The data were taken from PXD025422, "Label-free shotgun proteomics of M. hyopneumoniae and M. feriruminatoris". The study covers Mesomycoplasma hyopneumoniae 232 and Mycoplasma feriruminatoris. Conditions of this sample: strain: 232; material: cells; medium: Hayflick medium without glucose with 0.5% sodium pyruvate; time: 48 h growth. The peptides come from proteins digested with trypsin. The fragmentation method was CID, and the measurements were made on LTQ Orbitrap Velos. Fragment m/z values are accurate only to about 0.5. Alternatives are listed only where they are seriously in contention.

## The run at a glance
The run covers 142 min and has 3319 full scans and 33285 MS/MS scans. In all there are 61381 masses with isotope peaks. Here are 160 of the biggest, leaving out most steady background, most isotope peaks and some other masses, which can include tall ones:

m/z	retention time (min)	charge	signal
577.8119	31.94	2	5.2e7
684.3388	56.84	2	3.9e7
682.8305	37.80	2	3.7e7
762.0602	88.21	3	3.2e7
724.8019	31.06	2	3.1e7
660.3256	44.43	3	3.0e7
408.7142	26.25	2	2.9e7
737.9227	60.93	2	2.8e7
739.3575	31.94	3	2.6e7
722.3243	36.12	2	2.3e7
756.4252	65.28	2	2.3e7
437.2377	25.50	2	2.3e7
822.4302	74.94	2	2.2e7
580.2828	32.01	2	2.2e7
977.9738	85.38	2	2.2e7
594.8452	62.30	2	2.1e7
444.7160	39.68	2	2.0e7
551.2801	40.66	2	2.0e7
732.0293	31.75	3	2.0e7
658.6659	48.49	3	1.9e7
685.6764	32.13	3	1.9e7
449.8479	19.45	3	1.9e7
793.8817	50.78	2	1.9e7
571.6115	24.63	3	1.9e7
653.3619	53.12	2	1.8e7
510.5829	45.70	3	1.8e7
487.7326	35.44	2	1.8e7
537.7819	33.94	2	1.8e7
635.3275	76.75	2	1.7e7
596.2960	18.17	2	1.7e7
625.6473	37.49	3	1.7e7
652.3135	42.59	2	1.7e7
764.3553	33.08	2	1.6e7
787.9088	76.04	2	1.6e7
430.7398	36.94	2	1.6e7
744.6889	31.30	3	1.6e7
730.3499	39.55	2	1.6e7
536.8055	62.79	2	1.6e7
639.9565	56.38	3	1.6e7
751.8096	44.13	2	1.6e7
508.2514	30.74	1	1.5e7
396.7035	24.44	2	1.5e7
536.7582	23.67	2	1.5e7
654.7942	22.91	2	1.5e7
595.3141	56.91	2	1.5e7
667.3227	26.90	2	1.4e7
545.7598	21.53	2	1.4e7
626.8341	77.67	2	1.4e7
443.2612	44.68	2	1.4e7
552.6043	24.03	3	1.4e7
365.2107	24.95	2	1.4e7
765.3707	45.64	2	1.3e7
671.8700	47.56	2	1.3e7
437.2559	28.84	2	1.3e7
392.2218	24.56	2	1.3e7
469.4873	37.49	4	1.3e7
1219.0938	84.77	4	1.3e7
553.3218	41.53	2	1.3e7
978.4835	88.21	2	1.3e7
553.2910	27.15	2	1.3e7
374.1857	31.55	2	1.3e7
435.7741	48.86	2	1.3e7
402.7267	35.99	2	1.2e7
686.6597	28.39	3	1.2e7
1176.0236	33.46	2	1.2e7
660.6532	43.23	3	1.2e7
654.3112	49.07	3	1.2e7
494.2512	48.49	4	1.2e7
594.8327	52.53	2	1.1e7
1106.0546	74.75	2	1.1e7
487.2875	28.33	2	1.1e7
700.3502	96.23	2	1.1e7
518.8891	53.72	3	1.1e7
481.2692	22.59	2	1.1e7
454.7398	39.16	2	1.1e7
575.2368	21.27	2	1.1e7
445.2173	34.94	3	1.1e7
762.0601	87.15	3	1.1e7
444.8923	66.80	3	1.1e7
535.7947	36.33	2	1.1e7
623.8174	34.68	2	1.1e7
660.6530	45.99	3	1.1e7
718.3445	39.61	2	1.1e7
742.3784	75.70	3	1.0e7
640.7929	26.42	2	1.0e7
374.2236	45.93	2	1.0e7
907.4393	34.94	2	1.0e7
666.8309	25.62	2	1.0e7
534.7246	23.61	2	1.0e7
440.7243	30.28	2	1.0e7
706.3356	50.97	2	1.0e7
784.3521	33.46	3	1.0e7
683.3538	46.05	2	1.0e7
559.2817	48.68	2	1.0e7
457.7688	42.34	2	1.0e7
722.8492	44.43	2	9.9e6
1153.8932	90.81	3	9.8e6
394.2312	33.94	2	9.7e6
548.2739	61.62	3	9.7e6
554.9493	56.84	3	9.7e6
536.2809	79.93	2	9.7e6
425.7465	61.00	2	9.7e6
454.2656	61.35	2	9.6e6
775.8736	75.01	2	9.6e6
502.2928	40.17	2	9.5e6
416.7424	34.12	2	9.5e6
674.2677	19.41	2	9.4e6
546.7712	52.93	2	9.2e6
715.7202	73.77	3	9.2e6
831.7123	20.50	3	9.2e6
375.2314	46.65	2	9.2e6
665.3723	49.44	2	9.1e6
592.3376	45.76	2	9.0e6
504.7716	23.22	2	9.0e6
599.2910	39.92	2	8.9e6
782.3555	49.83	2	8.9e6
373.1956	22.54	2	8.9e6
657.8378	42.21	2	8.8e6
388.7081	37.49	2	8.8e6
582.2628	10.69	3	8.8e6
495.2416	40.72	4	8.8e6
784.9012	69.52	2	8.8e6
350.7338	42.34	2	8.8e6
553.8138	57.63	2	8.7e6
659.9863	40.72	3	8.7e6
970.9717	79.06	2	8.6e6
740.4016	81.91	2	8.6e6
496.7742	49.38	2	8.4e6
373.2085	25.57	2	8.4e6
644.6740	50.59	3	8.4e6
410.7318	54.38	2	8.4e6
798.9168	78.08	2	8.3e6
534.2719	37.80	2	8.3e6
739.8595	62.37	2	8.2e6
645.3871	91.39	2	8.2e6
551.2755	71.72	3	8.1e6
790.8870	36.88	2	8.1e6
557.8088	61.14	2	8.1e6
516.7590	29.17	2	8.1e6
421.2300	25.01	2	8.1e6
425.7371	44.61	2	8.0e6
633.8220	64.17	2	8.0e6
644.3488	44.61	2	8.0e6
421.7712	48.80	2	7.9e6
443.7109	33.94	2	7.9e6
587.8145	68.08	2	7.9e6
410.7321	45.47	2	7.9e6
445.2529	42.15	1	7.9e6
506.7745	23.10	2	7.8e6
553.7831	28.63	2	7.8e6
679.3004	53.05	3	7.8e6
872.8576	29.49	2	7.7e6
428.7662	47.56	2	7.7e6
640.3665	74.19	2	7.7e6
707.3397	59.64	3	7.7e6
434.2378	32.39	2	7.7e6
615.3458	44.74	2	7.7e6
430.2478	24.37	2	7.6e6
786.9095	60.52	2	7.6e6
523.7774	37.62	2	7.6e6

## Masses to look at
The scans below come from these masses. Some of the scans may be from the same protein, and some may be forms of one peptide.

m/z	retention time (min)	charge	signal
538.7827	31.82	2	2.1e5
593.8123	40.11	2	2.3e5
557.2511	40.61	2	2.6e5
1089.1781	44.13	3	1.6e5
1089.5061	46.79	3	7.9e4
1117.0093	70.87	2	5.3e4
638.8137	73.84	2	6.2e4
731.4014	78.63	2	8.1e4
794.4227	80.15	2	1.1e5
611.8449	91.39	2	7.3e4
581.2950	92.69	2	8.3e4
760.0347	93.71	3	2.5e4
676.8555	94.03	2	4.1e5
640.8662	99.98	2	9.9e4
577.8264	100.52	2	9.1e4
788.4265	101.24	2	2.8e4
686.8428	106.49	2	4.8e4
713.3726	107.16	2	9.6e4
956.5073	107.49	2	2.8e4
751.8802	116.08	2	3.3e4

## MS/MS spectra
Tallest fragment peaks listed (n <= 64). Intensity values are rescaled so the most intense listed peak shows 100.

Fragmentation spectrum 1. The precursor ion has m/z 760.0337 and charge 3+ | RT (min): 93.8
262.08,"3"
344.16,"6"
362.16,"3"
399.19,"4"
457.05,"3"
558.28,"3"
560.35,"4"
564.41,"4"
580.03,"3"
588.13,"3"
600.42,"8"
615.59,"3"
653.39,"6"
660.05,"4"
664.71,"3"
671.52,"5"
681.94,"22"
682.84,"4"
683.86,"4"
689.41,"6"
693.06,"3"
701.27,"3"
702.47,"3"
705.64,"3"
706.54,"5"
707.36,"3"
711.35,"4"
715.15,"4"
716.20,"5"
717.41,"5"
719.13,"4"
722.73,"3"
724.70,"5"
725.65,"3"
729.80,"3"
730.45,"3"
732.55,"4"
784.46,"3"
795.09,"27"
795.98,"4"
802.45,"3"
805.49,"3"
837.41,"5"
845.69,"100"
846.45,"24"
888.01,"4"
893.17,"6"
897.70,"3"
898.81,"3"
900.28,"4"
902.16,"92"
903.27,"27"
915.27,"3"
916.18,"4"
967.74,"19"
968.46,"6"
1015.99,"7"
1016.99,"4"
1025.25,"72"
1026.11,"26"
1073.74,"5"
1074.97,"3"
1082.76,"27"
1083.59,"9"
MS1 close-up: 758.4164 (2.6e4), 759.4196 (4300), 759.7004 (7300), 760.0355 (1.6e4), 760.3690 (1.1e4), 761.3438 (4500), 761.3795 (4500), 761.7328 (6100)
Top candidate: LDDMLTLIYYNNEDNRFK as its M+1 isotope - 98%
Peak assignments: 344.16 -> b(3), 564.41 -> y(4), 588.13 -> b(5), 600.42 -> y(9)++, 681.94 -> y(10)++, 689.41 -> b(6), 795.09 -> y(12)++, 802.45 -> b(7), 845.69 -> y(13)++, 902.16 -> y(14)++, 967.74 -> y(15)++, 1025.25 -> y(16)++, 1082.76 -> y(17)++

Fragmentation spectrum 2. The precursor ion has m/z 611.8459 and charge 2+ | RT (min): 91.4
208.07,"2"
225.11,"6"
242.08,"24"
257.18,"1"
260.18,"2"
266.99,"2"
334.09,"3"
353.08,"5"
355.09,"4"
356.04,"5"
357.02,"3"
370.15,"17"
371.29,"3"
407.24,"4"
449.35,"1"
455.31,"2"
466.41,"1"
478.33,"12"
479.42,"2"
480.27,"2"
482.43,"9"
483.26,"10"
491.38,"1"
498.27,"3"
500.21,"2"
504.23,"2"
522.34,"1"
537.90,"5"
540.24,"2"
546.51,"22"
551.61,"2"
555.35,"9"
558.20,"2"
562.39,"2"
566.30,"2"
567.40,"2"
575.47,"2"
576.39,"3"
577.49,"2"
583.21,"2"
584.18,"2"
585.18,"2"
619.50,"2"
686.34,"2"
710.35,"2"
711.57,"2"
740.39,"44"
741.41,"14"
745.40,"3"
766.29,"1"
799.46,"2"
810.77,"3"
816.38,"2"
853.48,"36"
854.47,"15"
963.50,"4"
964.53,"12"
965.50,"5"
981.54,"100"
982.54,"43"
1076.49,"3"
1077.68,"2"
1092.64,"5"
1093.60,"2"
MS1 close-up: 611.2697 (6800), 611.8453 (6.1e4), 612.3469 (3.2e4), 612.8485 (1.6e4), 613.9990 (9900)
Top candidate: IQQIFDAFLK - 99%
Peak assignments: 225.11 -> b(2)-NH3, 242.08 -> b(2), 260.18 -> y(2), 353.08 -> b(3)-NH3, 370.15 -> b(3), 371.29 -> b(3) M+1, 407.24 -> y(3), 455.31 -> a(4), 478.33 -> y(4), 479.42 -> y(4) M+1, 482.43 -> y(8)-H2O++, 483.26 -> b(4), 546.51 -> y(9)-H2O++, 555.35 -> y(9)++, 740.39 -> y(6), 741.41 -> y(6) M+1, 745.40 -> b(6), 816.38 -> b(7), 853.48 -> y(7), 854.47 -> y(7) M+1, 964.53 -> y(8)-NH3, 965.50 -> y(8)-NH3 M+1, 981.54 -> y(8), 982.54 -> y(8) M+1, 1076.49 -> b(9), 1077.68 -> b(9) M+1, 1092.64 -> y(9)-NH3, 1093.60 -> y(9)-NH3 M+1

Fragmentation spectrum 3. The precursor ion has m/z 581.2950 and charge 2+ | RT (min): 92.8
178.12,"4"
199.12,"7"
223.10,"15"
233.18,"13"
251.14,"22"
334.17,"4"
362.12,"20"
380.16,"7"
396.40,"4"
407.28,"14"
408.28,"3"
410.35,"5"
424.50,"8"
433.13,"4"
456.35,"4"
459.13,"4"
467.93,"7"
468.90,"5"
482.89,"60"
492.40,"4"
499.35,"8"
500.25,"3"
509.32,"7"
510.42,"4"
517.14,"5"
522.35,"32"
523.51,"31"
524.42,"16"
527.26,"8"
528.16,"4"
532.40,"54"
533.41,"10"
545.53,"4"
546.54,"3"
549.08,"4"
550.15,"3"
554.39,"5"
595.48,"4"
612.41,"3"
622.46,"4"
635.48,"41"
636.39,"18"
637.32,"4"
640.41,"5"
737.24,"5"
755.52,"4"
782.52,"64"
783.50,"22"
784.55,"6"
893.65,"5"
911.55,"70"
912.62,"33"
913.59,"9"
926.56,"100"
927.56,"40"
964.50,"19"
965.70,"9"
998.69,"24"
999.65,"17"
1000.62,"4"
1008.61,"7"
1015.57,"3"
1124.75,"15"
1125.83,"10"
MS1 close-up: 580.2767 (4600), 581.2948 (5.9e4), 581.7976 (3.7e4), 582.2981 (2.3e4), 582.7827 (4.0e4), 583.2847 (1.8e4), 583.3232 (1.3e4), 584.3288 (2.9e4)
Top candidate: YSEFIDFLK - 99%
Peak assignments: 223.10 -> a(2), 233.18 -> b(2)-H2O, 251.14 -> b(2), 362.12 -> b(3)-H2O, 380.16 -> b(3), 407.28 -> y(3), 408.28 -> y(3) M+1, 456.35 -> y(7)++, 509.32 -> b(4)-H2O, 522.35 -> y(4), 527.26 -> b(4), 612.41 -> a(5), 622.46 -> b(5)-H2O, 635.48 -> y(5), 636.39 -> y(5) M+1, 640.41 -> b(5), 755.52 -> b(6), 782.52 -> y(6), 783.50 -> y(6) M+1, 911.55 -> y(7), 912.62 -> y(7) M+1, 998.69 -> y(8), 999.65 -> y(8) M+1, 1015.57 -> b(8)

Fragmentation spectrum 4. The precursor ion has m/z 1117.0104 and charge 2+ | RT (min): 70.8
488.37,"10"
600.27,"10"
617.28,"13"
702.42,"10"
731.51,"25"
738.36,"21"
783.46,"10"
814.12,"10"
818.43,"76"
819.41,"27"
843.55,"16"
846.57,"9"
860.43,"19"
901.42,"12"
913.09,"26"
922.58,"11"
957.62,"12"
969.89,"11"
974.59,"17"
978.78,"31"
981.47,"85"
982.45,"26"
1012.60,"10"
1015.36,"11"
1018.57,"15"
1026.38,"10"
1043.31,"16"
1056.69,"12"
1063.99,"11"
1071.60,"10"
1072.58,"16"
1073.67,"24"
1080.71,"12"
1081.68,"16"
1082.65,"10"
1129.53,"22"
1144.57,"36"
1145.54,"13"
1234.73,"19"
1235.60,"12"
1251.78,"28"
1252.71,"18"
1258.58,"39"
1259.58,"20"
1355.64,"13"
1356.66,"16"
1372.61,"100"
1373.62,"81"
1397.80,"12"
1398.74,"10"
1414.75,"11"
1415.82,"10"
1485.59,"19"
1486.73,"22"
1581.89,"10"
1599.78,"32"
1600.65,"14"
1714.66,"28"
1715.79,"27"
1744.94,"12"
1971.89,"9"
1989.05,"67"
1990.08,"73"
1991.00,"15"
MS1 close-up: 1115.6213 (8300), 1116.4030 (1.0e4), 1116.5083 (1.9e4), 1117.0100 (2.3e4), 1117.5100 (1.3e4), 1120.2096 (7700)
Top candidate: YIIQDNINN(deam)YYSNEEDPK - 70%; else YIIQDNIN(deam)NYYSNEEDPK - 10%; else YIIQDNINNYYSNEEDPK as its M+1 isotope - 10%
The 1 Da shift has two readings: isotope or deamidation.
Peak assignments, assuming the first: 488.37 -> y(4), 600.27 -> y(5)-NH3, 617.28 -> y(5), 731.51 -> y(6), 818.43 -> y(7), 819.41 -> y(7) M+1, 843.55 -> b(7)-NH3, 860.43 -> b(7), 922.58 -> y(15)++, 957.62 -> b(8)-NH3, 974.59 -> b(8), 978.78 -> y(16)++, 981.47 -> y(8), 982.45 -> y(8) M+1, 1071.60 -> b(9)-H2O, 1072.58 -> b(9)-NH3, 1144.57 -> y(9), 1145.54 -> y(9) M+1, 1234.73 -> b(10)-H2O, 1252.71 -> b(10), 1259.58 -> y(10), 1355.64 -> y(11)-H2O, 1373.62 -> y(11), 1397.80 -> b(11)-H2O, 1486.73 -> y(12), 1599.78 -> b(13)-NH3, 1600.65 -> b(13)-NH3 M+1, 1715.79 -> y(14), 1971.89 -> b(16)-H2O

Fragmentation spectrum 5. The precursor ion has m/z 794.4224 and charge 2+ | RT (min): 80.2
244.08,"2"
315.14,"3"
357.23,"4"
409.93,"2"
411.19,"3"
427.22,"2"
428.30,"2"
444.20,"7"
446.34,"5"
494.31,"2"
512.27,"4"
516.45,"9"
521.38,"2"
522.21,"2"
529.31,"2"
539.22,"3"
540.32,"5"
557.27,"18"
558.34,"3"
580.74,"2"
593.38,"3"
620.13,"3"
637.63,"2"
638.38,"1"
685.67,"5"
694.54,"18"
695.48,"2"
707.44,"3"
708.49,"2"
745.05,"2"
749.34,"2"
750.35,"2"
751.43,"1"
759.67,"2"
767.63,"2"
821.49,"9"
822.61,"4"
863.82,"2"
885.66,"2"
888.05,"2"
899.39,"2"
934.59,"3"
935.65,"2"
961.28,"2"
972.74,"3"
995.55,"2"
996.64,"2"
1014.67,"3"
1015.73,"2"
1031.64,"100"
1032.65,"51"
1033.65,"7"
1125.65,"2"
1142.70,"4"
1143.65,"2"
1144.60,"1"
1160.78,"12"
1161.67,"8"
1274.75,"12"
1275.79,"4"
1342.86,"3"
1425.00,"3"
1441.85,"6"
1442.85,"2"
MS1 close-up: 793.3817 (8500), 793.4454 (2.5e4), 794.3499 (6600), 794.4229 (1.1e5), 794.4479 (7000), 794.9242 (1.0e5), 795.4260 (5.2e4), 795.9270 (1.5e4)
Top candidate: AEINEPLNNFSLVK - 99%
Peak assignments: 446.34 -> y(4), 516.45 -> y(9)++, 529.31 -> a(5), 539.22 -> b(5)-H2O, 540.32 -> b(5)-NH3, 557.27 -> b(5), 558.34 -> b(5) M+1, 593.38 -> y(5), 694.54 -> y(12)++, 707.44 -> y(6), 821.49 -> y(7), 822.61 -> y(7) M+1, 934.59 -> y(8), 995.55 -> b(9), 1014.67 -> y(9)-NH3, 1015.73 -> y(9)-NH3 M+1, 1031.64 -> y(9), 1032.65 -> y(9) M+1, 1160.78 -> y(10), 1161.67 -> y(10) M+1, 1274.75 -> y(11), 1275.79 -> y(11) M+1, 1342.86 -> b(12), 1441.85 -> b(13), 1442.85 -> b(13) M+1

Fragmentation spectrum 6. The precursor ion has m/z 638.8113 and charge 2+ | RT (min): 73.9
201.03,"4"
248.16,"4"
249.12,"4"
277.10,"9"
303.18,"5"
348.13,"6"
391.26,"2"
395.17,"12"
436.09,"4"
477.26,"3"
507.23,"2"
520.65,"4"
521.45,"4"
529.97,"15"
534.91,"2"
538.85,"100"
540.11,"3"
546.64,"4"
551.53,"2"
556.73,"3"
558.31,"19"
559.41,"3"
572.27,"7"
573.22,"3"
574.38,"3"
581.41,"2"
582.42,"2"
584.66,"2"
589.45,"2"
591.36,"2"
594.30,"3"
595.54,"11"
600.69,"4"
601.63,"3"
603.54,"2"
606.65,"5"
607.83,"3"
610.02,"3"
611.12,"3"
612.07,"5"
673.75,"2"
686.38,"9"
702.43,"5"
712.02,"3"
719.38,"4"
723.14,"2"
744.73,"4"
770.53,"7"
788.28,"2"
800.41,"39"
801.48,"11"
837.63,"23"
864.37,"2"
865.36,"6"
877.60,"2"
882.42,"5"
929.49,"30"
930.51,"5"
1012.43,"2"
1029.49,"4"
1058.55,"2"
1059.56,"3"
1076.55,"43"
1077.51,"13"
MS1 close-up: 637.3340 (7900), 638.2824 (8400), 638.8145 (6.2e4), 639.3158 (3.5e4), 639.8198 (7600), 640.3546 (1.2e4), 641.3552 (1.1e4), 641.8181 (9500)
Top candidate: SLFENQYFTK - 99%
Peak assignments: 248.16 -> y(2), 348.13 -> b(3), 395.17 -> y(3), 477.26 -> b(4), 529.97 -> y(8)-H2O++, 538.85 -> y(8)++, 558.31 -> y(4), 559.41 -> y(4) M+1, 591.36 -> b(5), 595.54 -> y(9)++, 686.38 -> y(5), 719.38 -> b(6), 800.41 -> y(6), 801.48 -> y(6) M+1, 864.37 -> b(7)-H2O, 865.36 -> b(7)-NH3, 882.42 -> b(7), 929.49 -> y(7), 930.51 -> y(7) M+1, 1012.43 -> b(8)-NH3, 1029.49 -> b(8), 1058.55 -> y(8)-H2O, 1059.56 -> y(8)-NH3, 1076.55 -> y(8), 1077.51 -> y(8) M+1

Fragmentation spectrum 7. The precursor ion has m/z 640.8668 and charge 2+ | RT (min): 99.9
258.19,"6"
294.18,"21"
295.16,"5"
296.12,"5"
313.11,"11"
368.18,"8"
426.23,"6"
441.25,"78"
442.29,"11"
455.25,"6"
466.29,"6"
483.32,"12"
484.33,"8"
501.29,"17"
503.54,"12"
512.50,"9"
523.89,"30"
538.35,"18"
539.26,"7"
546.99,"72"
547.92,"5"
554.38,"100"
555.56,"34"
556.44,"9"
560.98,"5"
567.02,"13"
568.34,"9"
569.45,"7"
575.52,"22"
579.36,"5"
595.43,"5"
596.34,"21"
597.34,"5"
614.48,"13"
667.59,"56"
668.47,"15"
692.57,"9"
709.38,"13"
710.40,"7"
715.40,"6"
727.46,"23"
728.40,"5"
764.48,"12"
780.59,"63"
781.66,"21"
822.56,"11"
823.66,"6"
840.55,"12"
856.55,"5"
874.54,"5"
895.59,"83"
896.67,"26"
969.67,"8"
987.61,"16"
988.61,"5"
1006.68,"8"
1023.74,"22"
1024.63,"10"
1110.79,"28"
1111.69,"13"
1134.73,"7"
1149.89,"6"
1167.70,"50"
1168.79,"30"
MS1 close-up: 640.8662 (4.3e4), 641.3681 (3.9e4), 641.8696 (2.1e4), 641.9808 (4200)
Top candidate: IGSQDLILFFK - 99%
Peak assignments: 258.19 -> b(3), 294.18 -> y(2), 368.18 -> b(4)-H2O, 441.25 -> y(3), 442.29 -> y(3) M+1, 483.32 -> b(5)-H2O, 501.29 -> b(5), 503.54 -> y(8)-H2O++, 512.50 -> y(8)++, 546.99 -> y(9)-H2O++, 554.38 -> y(4), 555.56 -> y(4) M+1, 575.52 -> y(10)-H2O++, 596.34 -> b(6)-H2O, 614.48 -> b(6), 667.59 -> y(5), 668.47 -> y(5) M+1, 709.38 -> b(7)-H2O, 727.46 -> b(7), 728.40 -> b(7) M+1, 780.59 -> y(6), 781.66 -> y(6) M+1, 822.56 -> b(8)-H2O, 823.66 -> b(8)-H2O M+1, 840.55 -> b(8), 895.59 -> y(7), 896.67 -> y(7) M+1, 969.67 -> b(9)-H2O, 987.61 -> b(9), 988.61 -> b(9) M+1, 1023.74 -> y(8), 1024.63 -> y(8) M+1, 1110.79 -> y(9), 1111.69 -> y(9) M+1, 1134.73 -> b(10), 1167.70 -> y(10), 1168.79 -> y(10) M+1

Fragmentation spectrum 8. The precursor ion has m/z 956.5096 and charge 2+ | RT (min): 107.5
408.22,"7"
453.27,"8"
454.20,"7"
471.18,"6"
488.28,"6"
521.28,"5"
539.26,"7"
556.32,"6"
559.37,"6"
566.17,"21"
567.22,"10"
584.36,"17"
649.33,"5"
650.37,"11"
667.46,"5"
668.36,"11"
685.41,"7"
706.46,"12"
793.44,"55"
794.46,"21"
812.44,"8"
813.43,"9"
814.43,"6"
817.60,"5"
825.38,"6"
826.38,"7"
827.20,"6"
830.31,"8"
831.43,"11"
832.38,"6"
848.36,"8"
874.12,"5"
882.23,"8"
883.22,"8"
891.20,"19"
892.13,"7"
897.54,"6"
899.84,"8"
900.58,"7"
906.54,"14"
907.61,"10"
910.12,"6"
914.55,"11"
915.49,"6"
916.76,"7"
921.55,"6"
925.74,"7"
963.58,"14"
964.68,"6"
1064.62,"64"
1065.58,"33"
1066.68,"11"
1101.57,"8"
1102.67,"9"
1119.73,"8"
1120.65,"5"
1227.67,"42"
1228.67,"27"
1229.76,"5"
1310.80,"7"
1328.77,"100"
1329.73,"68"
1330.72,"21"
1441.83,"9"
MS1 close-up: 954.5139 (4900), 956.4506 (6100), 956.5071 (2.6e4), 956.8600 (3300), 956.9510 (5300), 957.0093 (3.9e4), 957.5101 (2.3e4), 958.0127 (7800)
Top candidate: ELNNITYTGISFADLLK - 99%
Peak assignments: 453.27 -> b(4)-H2O, 471.18 -> b(4), 488.28 -> y(4), 556.32 -> a(5), 559.37 -> y(5), 584.36 -> b(5), 667.46 -> b(6)-H2O, 668.36 -> b(6)-NH3, 685.41 -> b(6), 706.46 -> y(6), 793.44 -> y(7), 794.46 -> y(7) M+1, 831.43 -> b(7)-NH3, 832.38 -> b(7)-NH3 M+1, 848.36 -> b(7), 906.54 -> y(8), 907.61 -> y(8) M+1, 921.55 -> a(8), 963.58 -> y(9), 964.68 -> y(9) M+1, 1064.62 -> y(10), 1065.58 -> y(10) M+1, 1101.57 -> b(10)-H2O, 1102.67 -> b(10)-NH3, 1119.73 -> b(10), 1120.65 -> b(10) M+1, 1227.67 -> y(11), 1228.67 -> y(11) M+1, 1310.80 -> y(12)-H2O, 1328.77 -> y(12), 1329.73 -> y(12) M+1, 1441.83 -> y(13)

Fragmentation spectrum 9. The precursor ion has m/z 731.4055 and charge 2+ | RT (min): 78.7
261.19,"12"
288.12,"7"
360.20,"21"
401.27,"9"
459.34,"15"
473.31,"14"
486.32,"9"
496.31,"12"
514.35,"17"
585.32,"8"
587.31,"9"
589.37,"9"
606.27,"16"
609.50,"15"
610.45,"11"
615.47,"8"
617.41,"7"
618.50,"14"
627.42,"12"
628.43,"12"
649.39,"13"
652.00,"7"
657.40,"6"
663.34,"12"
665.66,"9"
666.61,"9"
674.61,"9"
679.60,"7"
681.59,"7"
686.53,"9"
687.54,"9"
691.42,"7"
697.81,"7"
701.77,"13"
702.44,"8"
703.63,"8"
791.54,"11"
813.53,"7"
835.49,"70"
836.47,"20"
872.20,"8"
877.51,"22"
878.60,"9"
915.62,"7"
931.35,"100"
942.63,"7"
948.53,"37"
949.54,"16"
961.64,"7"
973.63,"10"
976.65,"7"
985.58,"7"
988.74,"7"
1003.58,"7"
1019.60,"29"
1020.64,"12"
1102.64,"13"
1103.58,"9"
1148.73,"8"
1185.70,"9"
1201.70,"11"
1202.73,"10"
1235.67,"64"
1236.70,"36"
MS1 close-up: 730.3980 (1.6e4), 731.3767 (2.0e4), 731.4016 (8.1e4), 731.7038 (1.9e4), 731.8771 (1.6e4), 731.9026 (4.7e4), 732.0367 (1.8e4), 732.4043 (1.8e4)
Top candidate: IISEAINDFVVNK - 90%
Peak assignments: 261.19 -> y(2), 360.20 -> y(3), 459.34 -> y(4), 486.32 -> a(5), 496.31 -> b(5)-H2O, 514.35 -> b(5), 589.37 -> y(5)-NH3, 606.27 -> y(5), 609.50 -> b(6)-H2O or y(11)-H2O++, 618.50 -> y(11)++, 627.42 -> b(6), 835.49 -> y(7), 836.47 -> y(7) M+1, 948.53 -> y(8), 949.54 -> y(8) M+1, 985.58 -> b(9)-H2O, 1003.58 -> b(9), 1019.60 -> y(9), 1020.64 -> y(9) M+1, 1102.64 -> b(10), 1103.58 -> b(10) M+1, 1148.73 -> y(10), 1201.70 -> b(11), 1202.73 -> b(11) M+1, 1235.67 -> y(11), 1236.70 -> y(11) M+1

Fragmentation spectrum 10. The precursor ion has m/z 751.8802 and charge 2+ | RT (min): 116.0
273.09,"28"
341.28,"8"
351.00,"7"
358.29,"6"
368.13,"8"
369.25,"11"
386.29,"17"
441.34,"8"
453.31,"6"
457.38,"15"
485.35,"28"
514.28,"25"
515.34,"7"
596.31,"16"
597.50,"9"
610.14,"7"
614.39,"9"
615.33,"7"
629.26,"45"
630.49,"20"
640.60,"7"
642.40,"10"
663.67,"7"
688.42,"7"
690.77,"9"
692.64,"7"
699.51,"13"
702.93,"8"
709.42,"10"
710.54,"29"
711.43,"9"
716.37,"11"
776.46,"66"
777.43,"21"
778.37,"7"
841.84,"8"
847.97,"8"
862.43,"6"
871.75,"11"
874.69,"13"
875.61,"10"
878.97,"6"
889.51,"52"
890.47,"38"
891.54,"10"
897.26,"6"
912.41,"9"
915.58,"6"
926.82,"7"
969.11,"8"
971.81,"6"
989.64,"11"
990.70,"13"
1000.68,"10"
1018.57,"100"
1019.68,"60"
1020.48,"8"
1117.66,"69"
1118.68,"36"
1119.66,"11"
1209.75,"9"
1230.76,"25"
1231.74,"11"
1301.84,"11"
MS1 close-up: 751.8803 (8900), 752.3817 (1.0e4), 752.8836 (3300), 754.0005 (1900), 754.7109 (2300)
Top candidate: SNALVELFDGYFK - 99%
Peak assignments: 273.09 -> b(3), 358.29 -> a(4), 368.13 -> b(4)-H2O, 369.25 -> b(4)-NH3, 386.29 -> b(4), 457.38 -> y(3) or a(5), 485.35 -> b(5), 514.28 -> y(4), 515.34 -> y(4) M+1, 596.31 -> b(6)-H2O, 614.39 -> b(6), 629.26 -> y(5), 642.40 -> y(11)-H2O++, 699.51 -> a(7) or y(12)-H2O++, 709.42 -> b(7)-H2O, 710.54 -> b(7)-NH3, 711.43 -> b(7)-NH3 M+1, 776.46 -> y(6), 777.43 -> y(6) M+1, 874.69 -> b(8), 889.51 -> y(7), 890.47 -> y(7) M+1, 989.64 -> b(9), 1018.57 -> y(8), 1019.68 -> y(8) M+1, 1117.66 -> y(9), 1118.68 -> y(9) M+1, 1209.75 -> b(11), 1230.76 -> y(10), 1231.74 -> y(10) M+1, 1301.84 -> y(11)

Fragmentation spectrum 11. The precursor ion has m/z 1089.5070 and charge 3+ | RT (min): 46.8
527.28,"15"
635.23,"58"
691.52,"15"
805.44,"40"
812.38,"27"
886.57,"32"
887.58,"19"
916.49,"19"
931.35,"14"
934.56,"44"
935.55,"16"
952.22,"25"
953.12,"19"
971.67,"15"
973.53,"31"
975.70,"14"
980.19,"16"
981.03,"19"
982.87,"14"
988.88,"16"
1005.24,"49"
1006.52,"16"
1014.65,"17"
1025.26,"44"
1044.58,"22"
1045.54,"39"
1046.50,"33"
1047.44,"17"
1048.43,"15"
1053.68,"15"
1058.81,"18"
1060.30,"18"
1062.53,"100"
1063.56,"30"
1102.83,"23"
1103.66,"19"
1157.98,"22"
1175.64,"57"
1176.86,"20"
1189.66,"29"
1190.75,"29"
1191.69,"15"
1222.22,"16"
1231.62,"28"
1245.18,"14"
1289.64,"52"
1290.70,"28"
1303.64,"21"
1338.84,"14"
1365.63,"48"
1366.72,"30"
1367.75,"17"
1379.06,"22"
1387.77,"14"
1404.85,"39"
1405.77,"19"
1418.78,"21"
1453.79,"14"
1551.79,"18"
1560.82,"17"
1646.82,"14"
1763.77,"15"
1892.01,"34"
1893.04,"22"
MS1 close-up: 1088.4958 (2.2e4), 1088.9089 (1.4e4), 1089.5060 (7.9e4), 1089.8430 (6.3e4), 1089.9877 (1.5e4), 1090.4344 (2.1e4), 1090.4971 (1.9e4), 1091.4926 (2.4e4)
Top candidate: KLTN(deam)NSNLSSEN(deam)TSQNNENLGAENSENTIK - 15%; else KLTNN(deam)SNLSSEN(deam)TSQNNENLGAENSENTIK - 15%; else KLTNNSN(deam)LSSEN(deam)TSQNNENLGAENSENTIK - 10%; else KLTN(deam)NSNLSSENTSQNNENLGAENSENTIK as its M+1 isotope - 10%
Peak assignments, assuming the first: 691.52 -> y(6), 805.44 -> y(7), 886.57 -> b(8), 887.58 -> b(8) M+1, 931.35 -> y(17)++, 934.56 -> y(8), 935.55 -> y(8) M+1, 973.53 -> b(9), 1044.58 -> y(10)-H2O, 1045.54 -> y(10)-NH3, 1062.53 -> y(10), 1063.56 -> y(10) M+1, 1175.64 -> y(11), 1189.66 -> b(11), 1231.62 -> b(23)++, 1289.64 -> y(12), 1290.70 -> y(12) M+1, 1387.77 -> b(26)-H2O++ or b(13)-H2O, 1404.85 -> y(26)++, 1418.78 -> y(13), 1453.79 -> b(27)++ or y(27)-H2O++, 1551.79 -> b(29)-H2O++, 1560.82 -> b(29)++ or y(29)-H2O++, 1646.82 -> y(15)

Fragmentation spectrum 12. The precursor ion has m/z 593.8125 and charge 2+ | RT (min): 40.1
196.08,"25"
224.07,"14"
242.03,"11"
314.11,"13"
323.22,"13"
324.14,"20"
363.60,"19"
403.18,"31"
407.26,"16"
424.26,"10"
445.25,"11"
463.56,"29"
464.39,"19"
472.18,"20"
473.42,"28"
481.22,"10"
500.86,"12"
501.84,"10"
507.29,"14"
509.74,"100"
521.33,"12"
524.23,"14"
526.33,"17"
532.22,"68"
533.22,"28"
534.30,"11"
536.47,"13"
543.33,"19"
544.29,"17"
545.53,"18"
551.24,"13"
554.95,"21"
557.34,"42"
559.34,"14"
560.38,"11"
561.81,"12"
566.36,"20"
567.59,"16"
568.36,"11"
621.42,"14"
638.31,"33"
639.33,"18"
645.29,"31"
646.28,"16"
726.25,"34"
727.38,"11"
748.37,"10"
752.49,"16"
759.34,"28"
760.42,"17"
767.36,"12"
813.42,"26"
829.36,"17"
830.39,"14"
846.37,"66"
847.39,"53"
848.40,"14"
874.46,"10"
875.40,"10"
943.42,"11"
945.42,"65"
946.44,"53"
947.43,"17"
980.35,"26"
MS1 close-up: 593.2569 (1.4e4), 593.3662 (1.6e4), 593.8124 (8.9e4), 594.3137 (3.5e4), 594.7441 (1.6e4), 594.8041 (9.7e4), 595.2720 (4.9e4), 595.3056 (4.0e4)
Top candidate: QIVSNLENNR - 99%
Peak assignments: 224.07 -> b(2)-H2O, 242.03 -> b(2), 323.22 -> b(3)-H2O, 324.14 -> b(3)-NH3, 403.18 -> y(3), 473.42 -> y(8)++, 524.23 -> b(5)-H2O, 532.22 -> y(4), 533.22 -> y(4) M+1, 638.31 -> b(6)-NH3, 639.33 -> b(6)-NH3 M+1, 645.29 -> y(5), 646.28 -> y(5) M+1, 759.34 -> y(6), 760.42 -> y(6) M+1, 767.36 -> b(7)-NH3, 829.36 -> y(7)-NH3, 846.37 -> y(7), 945.42 -> y(8)

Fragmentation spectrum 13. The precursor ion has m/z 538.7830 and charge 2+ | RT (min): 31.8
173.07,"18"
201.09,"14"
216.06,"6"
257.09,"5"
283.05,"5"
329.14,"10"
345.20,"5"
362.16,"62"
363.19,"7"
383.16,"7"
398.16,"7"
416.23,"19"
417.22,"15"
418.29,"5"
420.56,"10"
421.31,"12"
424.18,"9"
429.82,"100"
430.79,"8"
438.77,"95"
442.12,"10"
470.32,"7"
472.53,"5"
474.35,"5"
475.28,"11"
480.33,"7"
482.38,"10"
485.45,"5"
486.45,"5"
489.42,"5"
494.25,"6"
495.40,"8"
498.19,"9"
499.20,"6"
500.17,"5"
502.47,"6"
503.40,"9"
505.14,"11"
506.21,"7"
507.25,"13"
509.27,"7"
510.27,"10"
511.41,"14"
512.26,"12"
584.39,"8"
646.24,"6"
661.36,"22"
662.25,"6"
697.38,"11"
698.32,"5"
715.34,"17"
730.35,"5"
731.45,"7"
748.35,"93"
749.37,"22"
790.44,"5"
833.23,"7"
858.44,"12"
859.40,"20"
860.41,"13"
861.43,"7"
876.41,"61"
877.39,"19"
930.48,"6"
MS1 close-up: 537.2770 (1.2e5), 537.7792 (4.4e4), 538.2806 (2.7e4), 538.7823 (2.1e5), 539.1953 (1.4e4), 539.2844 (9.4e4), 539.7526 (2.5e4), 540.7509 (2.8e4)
Top candidate: SLQSEGLSQK - 98%
Peak assignments: 173.07 -> a(2), 201.09 -> b(2), 257.09 -> y(2)-H2O, 329.14 -> b(3), 345.20 -> y(3)-NH3, 362.16 -> y(3), 363.19 -> y(3) M+1, 398.16 -> b(4)-H2O, 416.23 -> b(4), 429.82 -> y(8)-H2O++, 438.77 -> y(8)++, 475.28 -> y(4), 495.40 -> y(9)++, 661.36 -> y(6), 662.25 -> y(6) M+1, 697.38 -> b(7)-H2O, 715.34 -> b(7), 730.35 -> y(7)-H2O, 748.35 -> y(7), 749.37 -> y(7) M+1, 858.44 -> y(8)-H2O, 859.40 -> y(8)-NH3, 860.41 -> y(8)-NH3 M+1, 876.41 -> y(8), 877.39 -> y(8) M+1, 930.48 -> b(9)

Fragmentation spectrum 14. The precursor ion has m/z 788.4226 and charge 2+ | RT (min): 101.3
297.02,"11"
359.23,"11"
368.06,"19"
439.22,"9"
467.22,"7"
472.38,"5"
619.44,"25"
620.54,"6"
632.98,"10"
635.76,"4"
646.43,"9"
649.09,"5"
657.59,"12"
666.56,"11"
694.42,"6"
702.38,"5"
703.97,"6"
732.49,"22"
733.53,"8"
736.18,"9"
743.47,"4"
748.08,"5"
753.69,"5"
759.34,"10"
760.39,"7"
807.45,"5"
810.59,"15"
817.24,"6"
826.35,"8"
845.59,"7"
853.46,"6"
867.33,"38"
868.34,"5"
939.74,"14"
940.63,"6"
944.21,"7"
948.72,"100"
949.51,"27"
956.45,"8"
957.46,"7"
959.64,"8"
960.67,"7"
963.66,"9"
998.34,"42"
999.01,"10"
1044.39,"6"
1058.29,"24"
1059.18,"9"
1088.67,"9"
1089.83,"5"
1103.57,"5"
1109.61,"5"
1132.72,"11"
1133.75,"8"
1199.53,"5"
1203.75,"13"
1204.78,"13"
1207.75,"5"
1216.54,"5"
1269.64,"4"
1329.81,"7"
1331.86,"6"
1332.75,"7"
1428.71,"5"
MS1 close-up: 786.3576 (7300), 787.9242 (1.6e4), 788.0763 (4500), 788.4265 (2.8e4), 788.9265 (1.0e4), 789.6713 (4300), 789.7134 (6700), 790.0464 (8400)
Top candidate: NEQDENLIFILVK as its M+1 isotope - 99%
Peak assignments: 359.23 -> y(3), 472.38 -> y(4), 619.44 -> y(5), 620.54 -> y(5) M+1, 657.59 -> y(11)-H2O++, 666.56 -> y(11)++, 732.49 -> y(6), 733.53 -> y(6) M+1, 826.35 -> b(7)-NH3, 845.59 -> y(7), 956.45 -> b(8), 959.64 -> y(8), 1088.67 -> y(9), 1089.83 -> y(9) M+1, 1103.57 -> b(9), 1199.53 -> b(10)-NH3, 1203.75 -> y(10), 1204.78 -> y(10) M+1, 1216.54 -> b(10), 1329.81 -> b(11), 1331.86 -> y(11), 1428.71 -> b(12)

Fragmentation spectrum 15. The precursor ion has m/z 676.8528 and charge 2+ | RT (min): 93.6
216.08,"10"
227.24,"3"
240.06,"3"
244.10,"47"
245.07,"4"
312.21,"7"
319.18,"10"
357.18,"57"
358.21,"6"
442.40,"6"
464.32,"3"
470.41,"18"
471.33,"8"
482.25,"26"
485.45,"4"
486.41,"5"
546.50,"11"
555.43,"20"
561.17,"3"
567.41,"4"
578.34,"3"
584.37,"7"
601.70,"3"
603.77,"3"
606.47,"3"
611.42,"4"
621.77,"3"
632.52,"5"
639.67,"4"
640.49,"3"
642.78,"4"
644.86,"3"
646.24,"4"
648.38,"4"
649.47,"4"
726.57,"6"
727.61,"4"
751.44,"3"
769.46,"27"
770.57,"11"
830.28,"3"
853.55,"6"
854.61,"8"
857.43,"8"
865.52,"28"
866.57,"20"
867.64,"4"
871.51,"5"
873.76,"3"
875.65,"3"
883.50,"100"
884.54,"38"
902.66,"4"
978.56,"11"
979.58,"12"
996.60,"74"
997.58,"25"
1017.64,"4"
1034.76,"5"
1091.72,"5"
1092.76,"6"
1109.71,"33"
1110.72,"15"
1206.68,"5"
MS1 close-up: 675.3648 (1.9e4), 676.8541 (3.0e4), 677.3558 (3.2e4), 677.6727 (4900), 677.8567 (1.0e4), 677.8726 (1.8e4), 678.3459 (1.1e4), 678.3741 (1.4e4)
Top candidate: GWLINTWYTAK - 99%
Peak assignments: 216.08 -> a(2), 244.10 -> b(2), 319.18 -> y(3), 357.18 -> b(3), 358.21 -> b(3) M+1, 464.32 -> y(4)-H2O, 470.41 -> b(4), 471.33 -> b(4) M+1, 482.25 -> y(4), 546.50 -> y(9)-H2O++, 555.43 -> y(9)++, 567.41 -> b(5)-NH3, 584.37 -> b(5), 648.38 -> y(10)++, 751.44 -> y(6)-H2O, 769.46 -> y(6), 770.57 -> y(6) M+1, 853.55 -> b(7)-H2O, 854.61 -> b(7)-NH3, 865.52 -> y(7)-H2O, 866.57 -> y(7)-H2O M+1, 871.51 -> b(7), 883.50 -> y(7), 884.54 -> y(7) M+1, 978.56 -> y(8)-H2O, 979.58 -> y(8)-NH3, 996.60 -> y(8), 997.58 -> y(8) M+1, 1017.64 -> b(8)-NH3, 1034.76 -> b(8), 1091.72 -> y(9)-H2O, 1109.71 -> y(9), 1110.72 -> y(9) M+1, 1206.68 -> b(10)

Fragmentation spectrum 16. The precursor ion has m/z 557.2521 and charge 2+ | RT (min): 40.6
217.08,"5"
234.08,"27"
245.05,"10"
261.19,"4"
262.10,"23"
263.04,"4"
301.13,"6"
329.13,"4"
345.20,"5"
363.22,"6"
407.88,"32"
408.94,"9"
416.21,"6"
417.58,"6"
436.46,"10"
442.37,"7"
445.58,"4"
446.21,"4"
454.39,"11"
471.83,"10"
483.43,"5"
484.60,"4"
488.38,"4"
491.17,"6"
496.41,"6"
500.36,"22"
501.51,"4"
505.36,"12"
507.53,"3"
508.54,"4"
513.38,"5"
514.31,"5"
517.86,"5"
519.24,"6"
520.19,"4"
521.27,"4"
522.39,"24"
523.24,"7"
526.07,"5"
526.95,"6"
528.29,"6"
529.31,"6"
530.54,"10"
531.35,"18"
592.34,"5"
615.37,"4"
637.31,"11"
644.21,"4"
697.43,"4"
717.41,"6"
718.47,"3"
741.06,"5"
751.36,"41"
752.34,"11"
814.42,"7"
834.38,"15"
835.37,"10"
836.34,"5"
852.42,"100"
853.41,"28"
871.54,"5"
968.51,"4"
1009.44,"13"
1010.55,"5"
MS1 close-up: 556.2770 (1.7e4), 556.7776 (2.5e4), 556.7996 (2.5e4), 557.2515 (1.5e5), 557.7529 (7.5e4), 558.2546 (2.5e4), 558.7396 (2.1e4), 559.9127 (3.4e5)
Top candidate: NFTNDNFNK - 99%
Peak assignments: 234.08 -> a(2), 245.05 -> b(2)-NH3, 261.19 -> y(2), 262.10 -> b(2), 345.20 -> b(3)-H2O, 363.22 -> b(3), 500.36 -> y(8)++, 522.39 -> y(4), 523.24 -> y(4) M+1, 592.34 -> b(5), 637.31 -> y(5), 751.36 -> y(6), 752.34 -> y(6) M+1, 834.38 -> y(7)-H2O, 852.42 -> y(7), 853.41 -> b(7)

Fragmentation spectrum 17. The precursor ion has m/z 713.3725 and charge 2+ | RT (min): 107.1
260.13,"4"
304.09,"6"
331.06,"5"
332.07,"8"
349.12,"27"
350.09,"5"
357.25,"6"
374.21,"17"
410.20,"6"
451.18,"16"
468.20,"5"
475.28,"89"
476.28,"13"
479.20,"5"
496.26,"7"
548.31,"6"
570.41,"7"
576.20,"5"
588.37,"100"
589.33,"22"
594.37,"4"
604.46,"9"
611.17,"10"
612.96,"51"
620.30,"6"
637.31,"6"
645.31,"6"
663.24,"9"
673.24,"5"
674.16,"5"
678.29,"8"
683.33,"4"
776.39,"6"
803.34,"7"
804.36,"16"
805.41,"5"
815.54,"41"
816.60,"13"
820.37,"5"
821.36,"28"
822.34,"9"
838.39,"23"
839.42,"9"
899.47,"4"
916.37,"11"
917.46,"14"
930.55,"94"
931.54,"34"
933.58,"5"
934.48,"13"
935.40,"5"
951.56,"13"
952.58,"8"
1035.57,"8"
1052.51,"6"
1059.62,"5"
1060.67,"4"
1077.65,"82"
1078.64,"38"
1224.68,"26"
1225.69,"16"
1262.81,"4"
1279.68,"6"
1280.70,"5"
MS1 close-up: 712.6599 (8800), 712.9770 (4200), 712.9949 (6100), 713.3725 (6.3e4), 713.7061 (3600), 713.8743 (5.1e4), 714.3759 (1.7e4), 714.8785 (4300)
Top candidate: SNFFDNILTNLK - 99%
Peak assignments: 260.13 -> y(2), 331.06 -> b(3)-H2O, 332.07 -> b(3)-NH3, 349.12 -> b(3), 350.09 -> b(3) M+1, 357.25 -> y(3)-NH3, 374.21 -> y(3), 468.20 -> a(4), 475.28 -> y(4), 476.28 -> y(4) M+1, 479.20 -> b(4)-NH3, 496.26 -> b(4), 570.41 -> y(5)-H2O, 588.37 -> y(5), 589.33 -> y(5) M+1, 594.37 -> b(5)-NH3, 611.17 -> b(5), 612.96 -> y(10)++, 815.54 -> y(7), 816.60 -> y(7) M+1, 820.37 -> b(7)-H2O, 821.36 -> b(7)-NH3, 822.34 -> b(7)-NH3 M+1, 838.39 -> b(7), 839.42 -> b(7) M+1, 930.55 -> y(8), 931.54 -> y(8) M+1, 933.58 -> b(8)-H2O, 934.48 -> b(8)-NH3, 935.40 -> b(8)-NH3 M+1, 951.56 -> b(8), 952.58 -> b(8) M+1, 1035.57 -> b(9)-NH3, 1052.51 -> b(9), 1059.62 -> y(9)-H2O, 1077.65 -> y(9), 1078.64 -> y(9) M+1, 1224.68 -> y(10), 1225.69 -> y(10) M+1, 1279.68 -> b(11), 1280.70 -> b(11) M+1

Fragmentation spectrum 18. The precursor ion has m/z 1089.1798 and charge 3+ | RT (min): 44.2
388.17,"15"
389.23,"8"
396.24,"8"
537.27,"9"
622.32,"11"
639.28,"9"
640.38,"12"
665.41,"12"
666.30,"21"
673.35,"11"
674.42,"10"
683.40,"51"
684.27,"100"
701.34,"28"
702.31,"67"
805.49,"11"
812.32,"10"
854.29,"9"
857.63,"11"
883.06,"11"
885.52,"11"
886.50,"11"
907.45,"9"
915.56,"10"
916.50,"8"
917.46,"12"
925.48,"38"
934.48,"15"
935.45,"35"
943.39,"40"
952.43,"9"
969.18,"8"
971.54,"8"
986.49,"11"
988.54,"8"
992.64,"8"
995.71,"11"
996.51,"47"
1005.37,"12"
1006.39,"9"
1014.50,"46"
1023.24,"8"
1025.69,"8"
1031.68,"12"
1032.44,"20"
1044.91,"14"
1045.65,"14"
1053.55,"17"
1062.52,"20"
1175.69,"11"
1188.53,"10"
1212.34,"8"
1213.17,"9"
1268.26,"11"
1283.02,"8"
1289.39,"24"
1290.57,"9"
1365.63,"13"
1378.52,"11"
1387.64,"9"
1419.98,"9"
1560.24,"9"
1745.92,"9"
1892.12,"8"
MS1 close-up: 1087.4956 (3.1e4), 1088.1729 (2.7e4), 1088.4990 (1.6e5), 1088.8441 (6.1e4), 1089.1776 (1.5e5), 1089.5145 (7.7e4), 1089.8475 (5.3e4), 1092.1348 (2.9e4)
Top candidate: KLTNNSNLSSENTSQNNENLGAENSENTIK as its M+1 isotope - 65%; else KLTNNSNLSSENTSQNNEN(deam)LGAENSENTIK - 10%
The 1 Da shift has two readings: isotope or deamidation.
Peak assignments, assuming the first: 640.38 -> b(6)-H2O, 673.35 -> y(6)-H2O, 702.31 -> b(13)++, 805.49 -> y(7), 885.52 -> b(8), 917.46 -> y(8)-NH3, 934.48 -> y(8), 988.54 -> b(18)++, 1005.37 -> y(9), 1006.39 -> y(9) M+1, 1045.65 -> b(19)++, 1062.52 -> y(10), 1175.69 -> y(11), 1188.53 -> b(11), 1289.39 -> y(12), 1290.57 -> y(12) M+1

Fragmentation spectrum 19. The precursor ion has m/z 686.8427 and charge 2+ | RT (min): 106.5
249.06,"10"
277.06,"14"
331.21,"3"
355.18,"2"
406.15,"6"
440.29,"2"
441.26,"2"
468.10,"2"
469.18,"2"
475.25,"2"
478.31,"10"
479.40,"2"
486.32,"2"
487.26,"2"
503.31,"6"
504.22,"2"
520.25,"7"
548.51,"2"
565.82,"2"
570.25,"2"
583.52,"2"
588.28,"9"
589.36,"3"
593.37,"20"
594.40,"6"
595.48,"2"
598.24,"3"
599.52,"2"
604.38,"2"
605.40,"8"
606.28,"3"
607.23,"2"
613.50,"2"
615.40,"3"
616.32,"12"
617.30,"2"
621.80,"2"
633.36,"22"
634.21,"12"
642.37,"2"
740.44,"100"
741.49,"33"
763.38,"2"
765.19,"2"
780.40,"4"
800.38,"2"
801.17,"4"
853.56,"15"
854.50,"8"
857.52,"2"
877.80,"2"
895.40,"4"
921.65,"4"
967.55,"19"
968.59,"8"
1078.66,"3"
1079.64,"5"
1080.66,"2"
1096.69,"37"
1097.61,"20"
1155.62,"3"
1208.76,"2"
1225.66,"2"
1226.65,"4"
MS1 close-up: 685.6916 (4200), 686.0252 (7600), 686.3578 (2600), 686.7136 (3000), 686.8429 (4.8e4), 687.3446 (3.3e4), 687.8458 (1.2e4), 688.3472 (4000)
Top candidate: FEENIFDFLAK - 99%
Peak assignments: 249.06 -> a(2), 277.06 -> b(2), 331.21 -> y(3), 406.15 -> b(3), 478.31 -> y(4), 479.40 -> y(4) M+1, 503.31 -> b(4)-NH3, 504.22 -> b(4)-NH3 M+1, 520.25 -> b(4), 593.37 -> y(5), 594.40 -> y(5) M+1, 604.38 -> y(10)-H2O++, 615.40 -> b(5)-H2O, 616.32 -> b(5)-NH3, 617.30 -> b(5)-NH3 M+1, 633.36 -> b(5), 634.21 -> b(5) M+1, 740.44 -> y(6), 741.49 -> y(6) M+1, 780.40 -> b(6), 853.56 -> y(7), 854.50 -> y(7) M+1, 895.40 -> b(7), 967.55 -> y(8), 968.59 -> y(8) M+1, 1078.66 -> y(9)-H2O, 1079.64 -> y(9)-NH3, 1080.66 -> y(9)-NH3 M+1, 1096.69 -> y(9), 1097.61 -> y(9) M+1, 1155.62 -> b(9), 1226.65 -> b(10)

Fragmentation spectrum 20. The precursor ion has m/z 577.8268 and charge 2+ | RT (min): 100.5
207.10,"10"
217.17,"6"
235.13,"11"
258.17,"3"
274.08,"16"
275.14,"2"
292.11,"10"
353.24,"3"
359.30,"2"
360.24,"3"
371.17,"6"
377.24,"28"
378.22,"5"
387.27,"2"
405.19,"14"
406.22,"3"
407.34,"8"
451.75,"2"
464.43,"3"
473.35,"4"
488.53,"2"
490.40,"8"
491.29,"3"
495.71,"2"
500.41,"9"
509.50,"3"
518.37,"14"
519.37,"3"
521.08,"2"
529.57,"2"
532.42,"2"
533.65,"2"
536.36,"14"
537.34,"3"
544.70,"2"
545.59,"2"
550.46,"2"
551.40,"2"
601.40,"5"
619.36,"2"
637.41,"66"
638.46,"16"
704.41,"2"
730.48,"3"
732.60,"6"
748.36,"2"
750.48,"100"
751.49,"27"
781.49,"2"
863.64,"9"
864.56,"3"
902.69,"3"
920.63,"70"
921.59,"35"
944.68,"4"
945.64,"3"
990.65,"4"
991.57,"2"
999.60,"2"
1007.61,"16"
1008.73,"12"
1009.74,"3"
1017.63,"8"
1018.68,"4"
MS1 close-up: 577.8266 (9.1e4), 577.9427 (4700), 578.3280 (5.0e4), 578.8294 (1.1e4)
Top candidate: FSGLLTEFLK - 99%
Peak assignments: 207.10 -> a(2), 217.17 -> b(2)-H2O, 235.13 -> b(2), 274.08 -> b(3)-H2O, 292.11 -> b(3), 377.24 -> a(4), 387.27 -> b(4)-H2O, 405.19 -> b(4), 406.22 -> b(4) M+1, 407.34 -> y(3), 500.41 -> b(5)-H2O, 518.37 -> b(5), 536.36 -> y(4), 537.34 -> y(4) M+1, 601.40 -> b(6)-H2O, 637.41 -> y(5), 638.46 -> y(5) M+1, 730.48 -> b(7)-H2O, 748.36 -> b(7), 750.48 -> y(6), 751.49 -> y(6) M+1, 863.64 -> y(7), 864.56 -> y(7) M+1, 920.63 -> y(8), 921.59 -> y(8) M+1, 1007.61 -> y(9), 1008.73 -> y(9) M+1

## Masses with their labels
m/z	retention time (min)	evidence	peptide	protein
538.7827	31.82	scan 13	SLQSEGLSQK	mhp539
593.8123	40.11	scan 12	QIVSNLENNR	mhp539
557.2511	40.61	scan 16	NFTNDNFNK	mhp539
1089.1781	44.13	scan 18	KLTNNSNLSSENTSQNNENLGAENSENTIK as its M+1 isotope (uncertain)	mhp539, if the peptide is right
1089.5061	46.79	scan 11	KLTN(deam)NSNLSSEN(deam)TSQNNENLGAENSENTIK (only a guess)	mhp539, if the peptide is right
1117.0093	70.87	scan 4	YIIQDNINN(deam)YYSNEEDPK (uncertain)	mhp539
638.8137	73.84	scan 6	SLFENQYFTK	mhp539
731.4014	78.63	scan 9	IISEAINDFVVNK	mhp539
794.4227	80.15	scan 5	AEINEPLNNFSLVK	mhp539
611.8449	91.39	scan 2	IQQIFDAFLK	mhp539
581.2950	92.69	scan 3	YSEFIDFLK	mhp539
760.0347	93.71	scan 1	LDDMLTLIYYNNEDNRFK as its M+1 isotope	mhp539
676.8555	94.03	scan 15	GWLINTWYTAK	mhp539
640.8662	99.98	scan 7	IGSQDLILFFK	mhp539
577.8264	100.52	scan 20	FSGLLTEFLK	mhp539
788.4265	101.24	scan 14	NEQDENLIFILVK as its M+1 isotope	mhp539
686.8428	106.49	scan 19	FEENIFDFLAK	mhp539
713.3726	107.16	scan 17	SNFFDNILTNLK	mhp539
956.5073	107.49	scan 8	ELNNITYTGISFADLLK	mhp539
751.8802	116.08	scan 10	SNALVELFDGYFK	mhp539

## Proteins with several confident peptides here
- Scans 1, 2, 3, 4, 5, 6, 7, 8, 9, 10, 12, 13, 14, 15, 16, 17, 19 and 20: 18 peptides of Uncharacterized protein (mhp539, Q600B7, Mesomycoplasma hyopneumoniae). These scans cover residues 822-834, 858-868, 886-895, 923-935, 943-951, 1020-1030, 1041-1050, 1270-1292, 1297-1320, 1365-1382, 1567-1576, 1690-1701, 1783-1799, 1893-1901, 1909-1919 and 1923-1940 of its 1973 residues. Scans 11 and 18 may belong here too.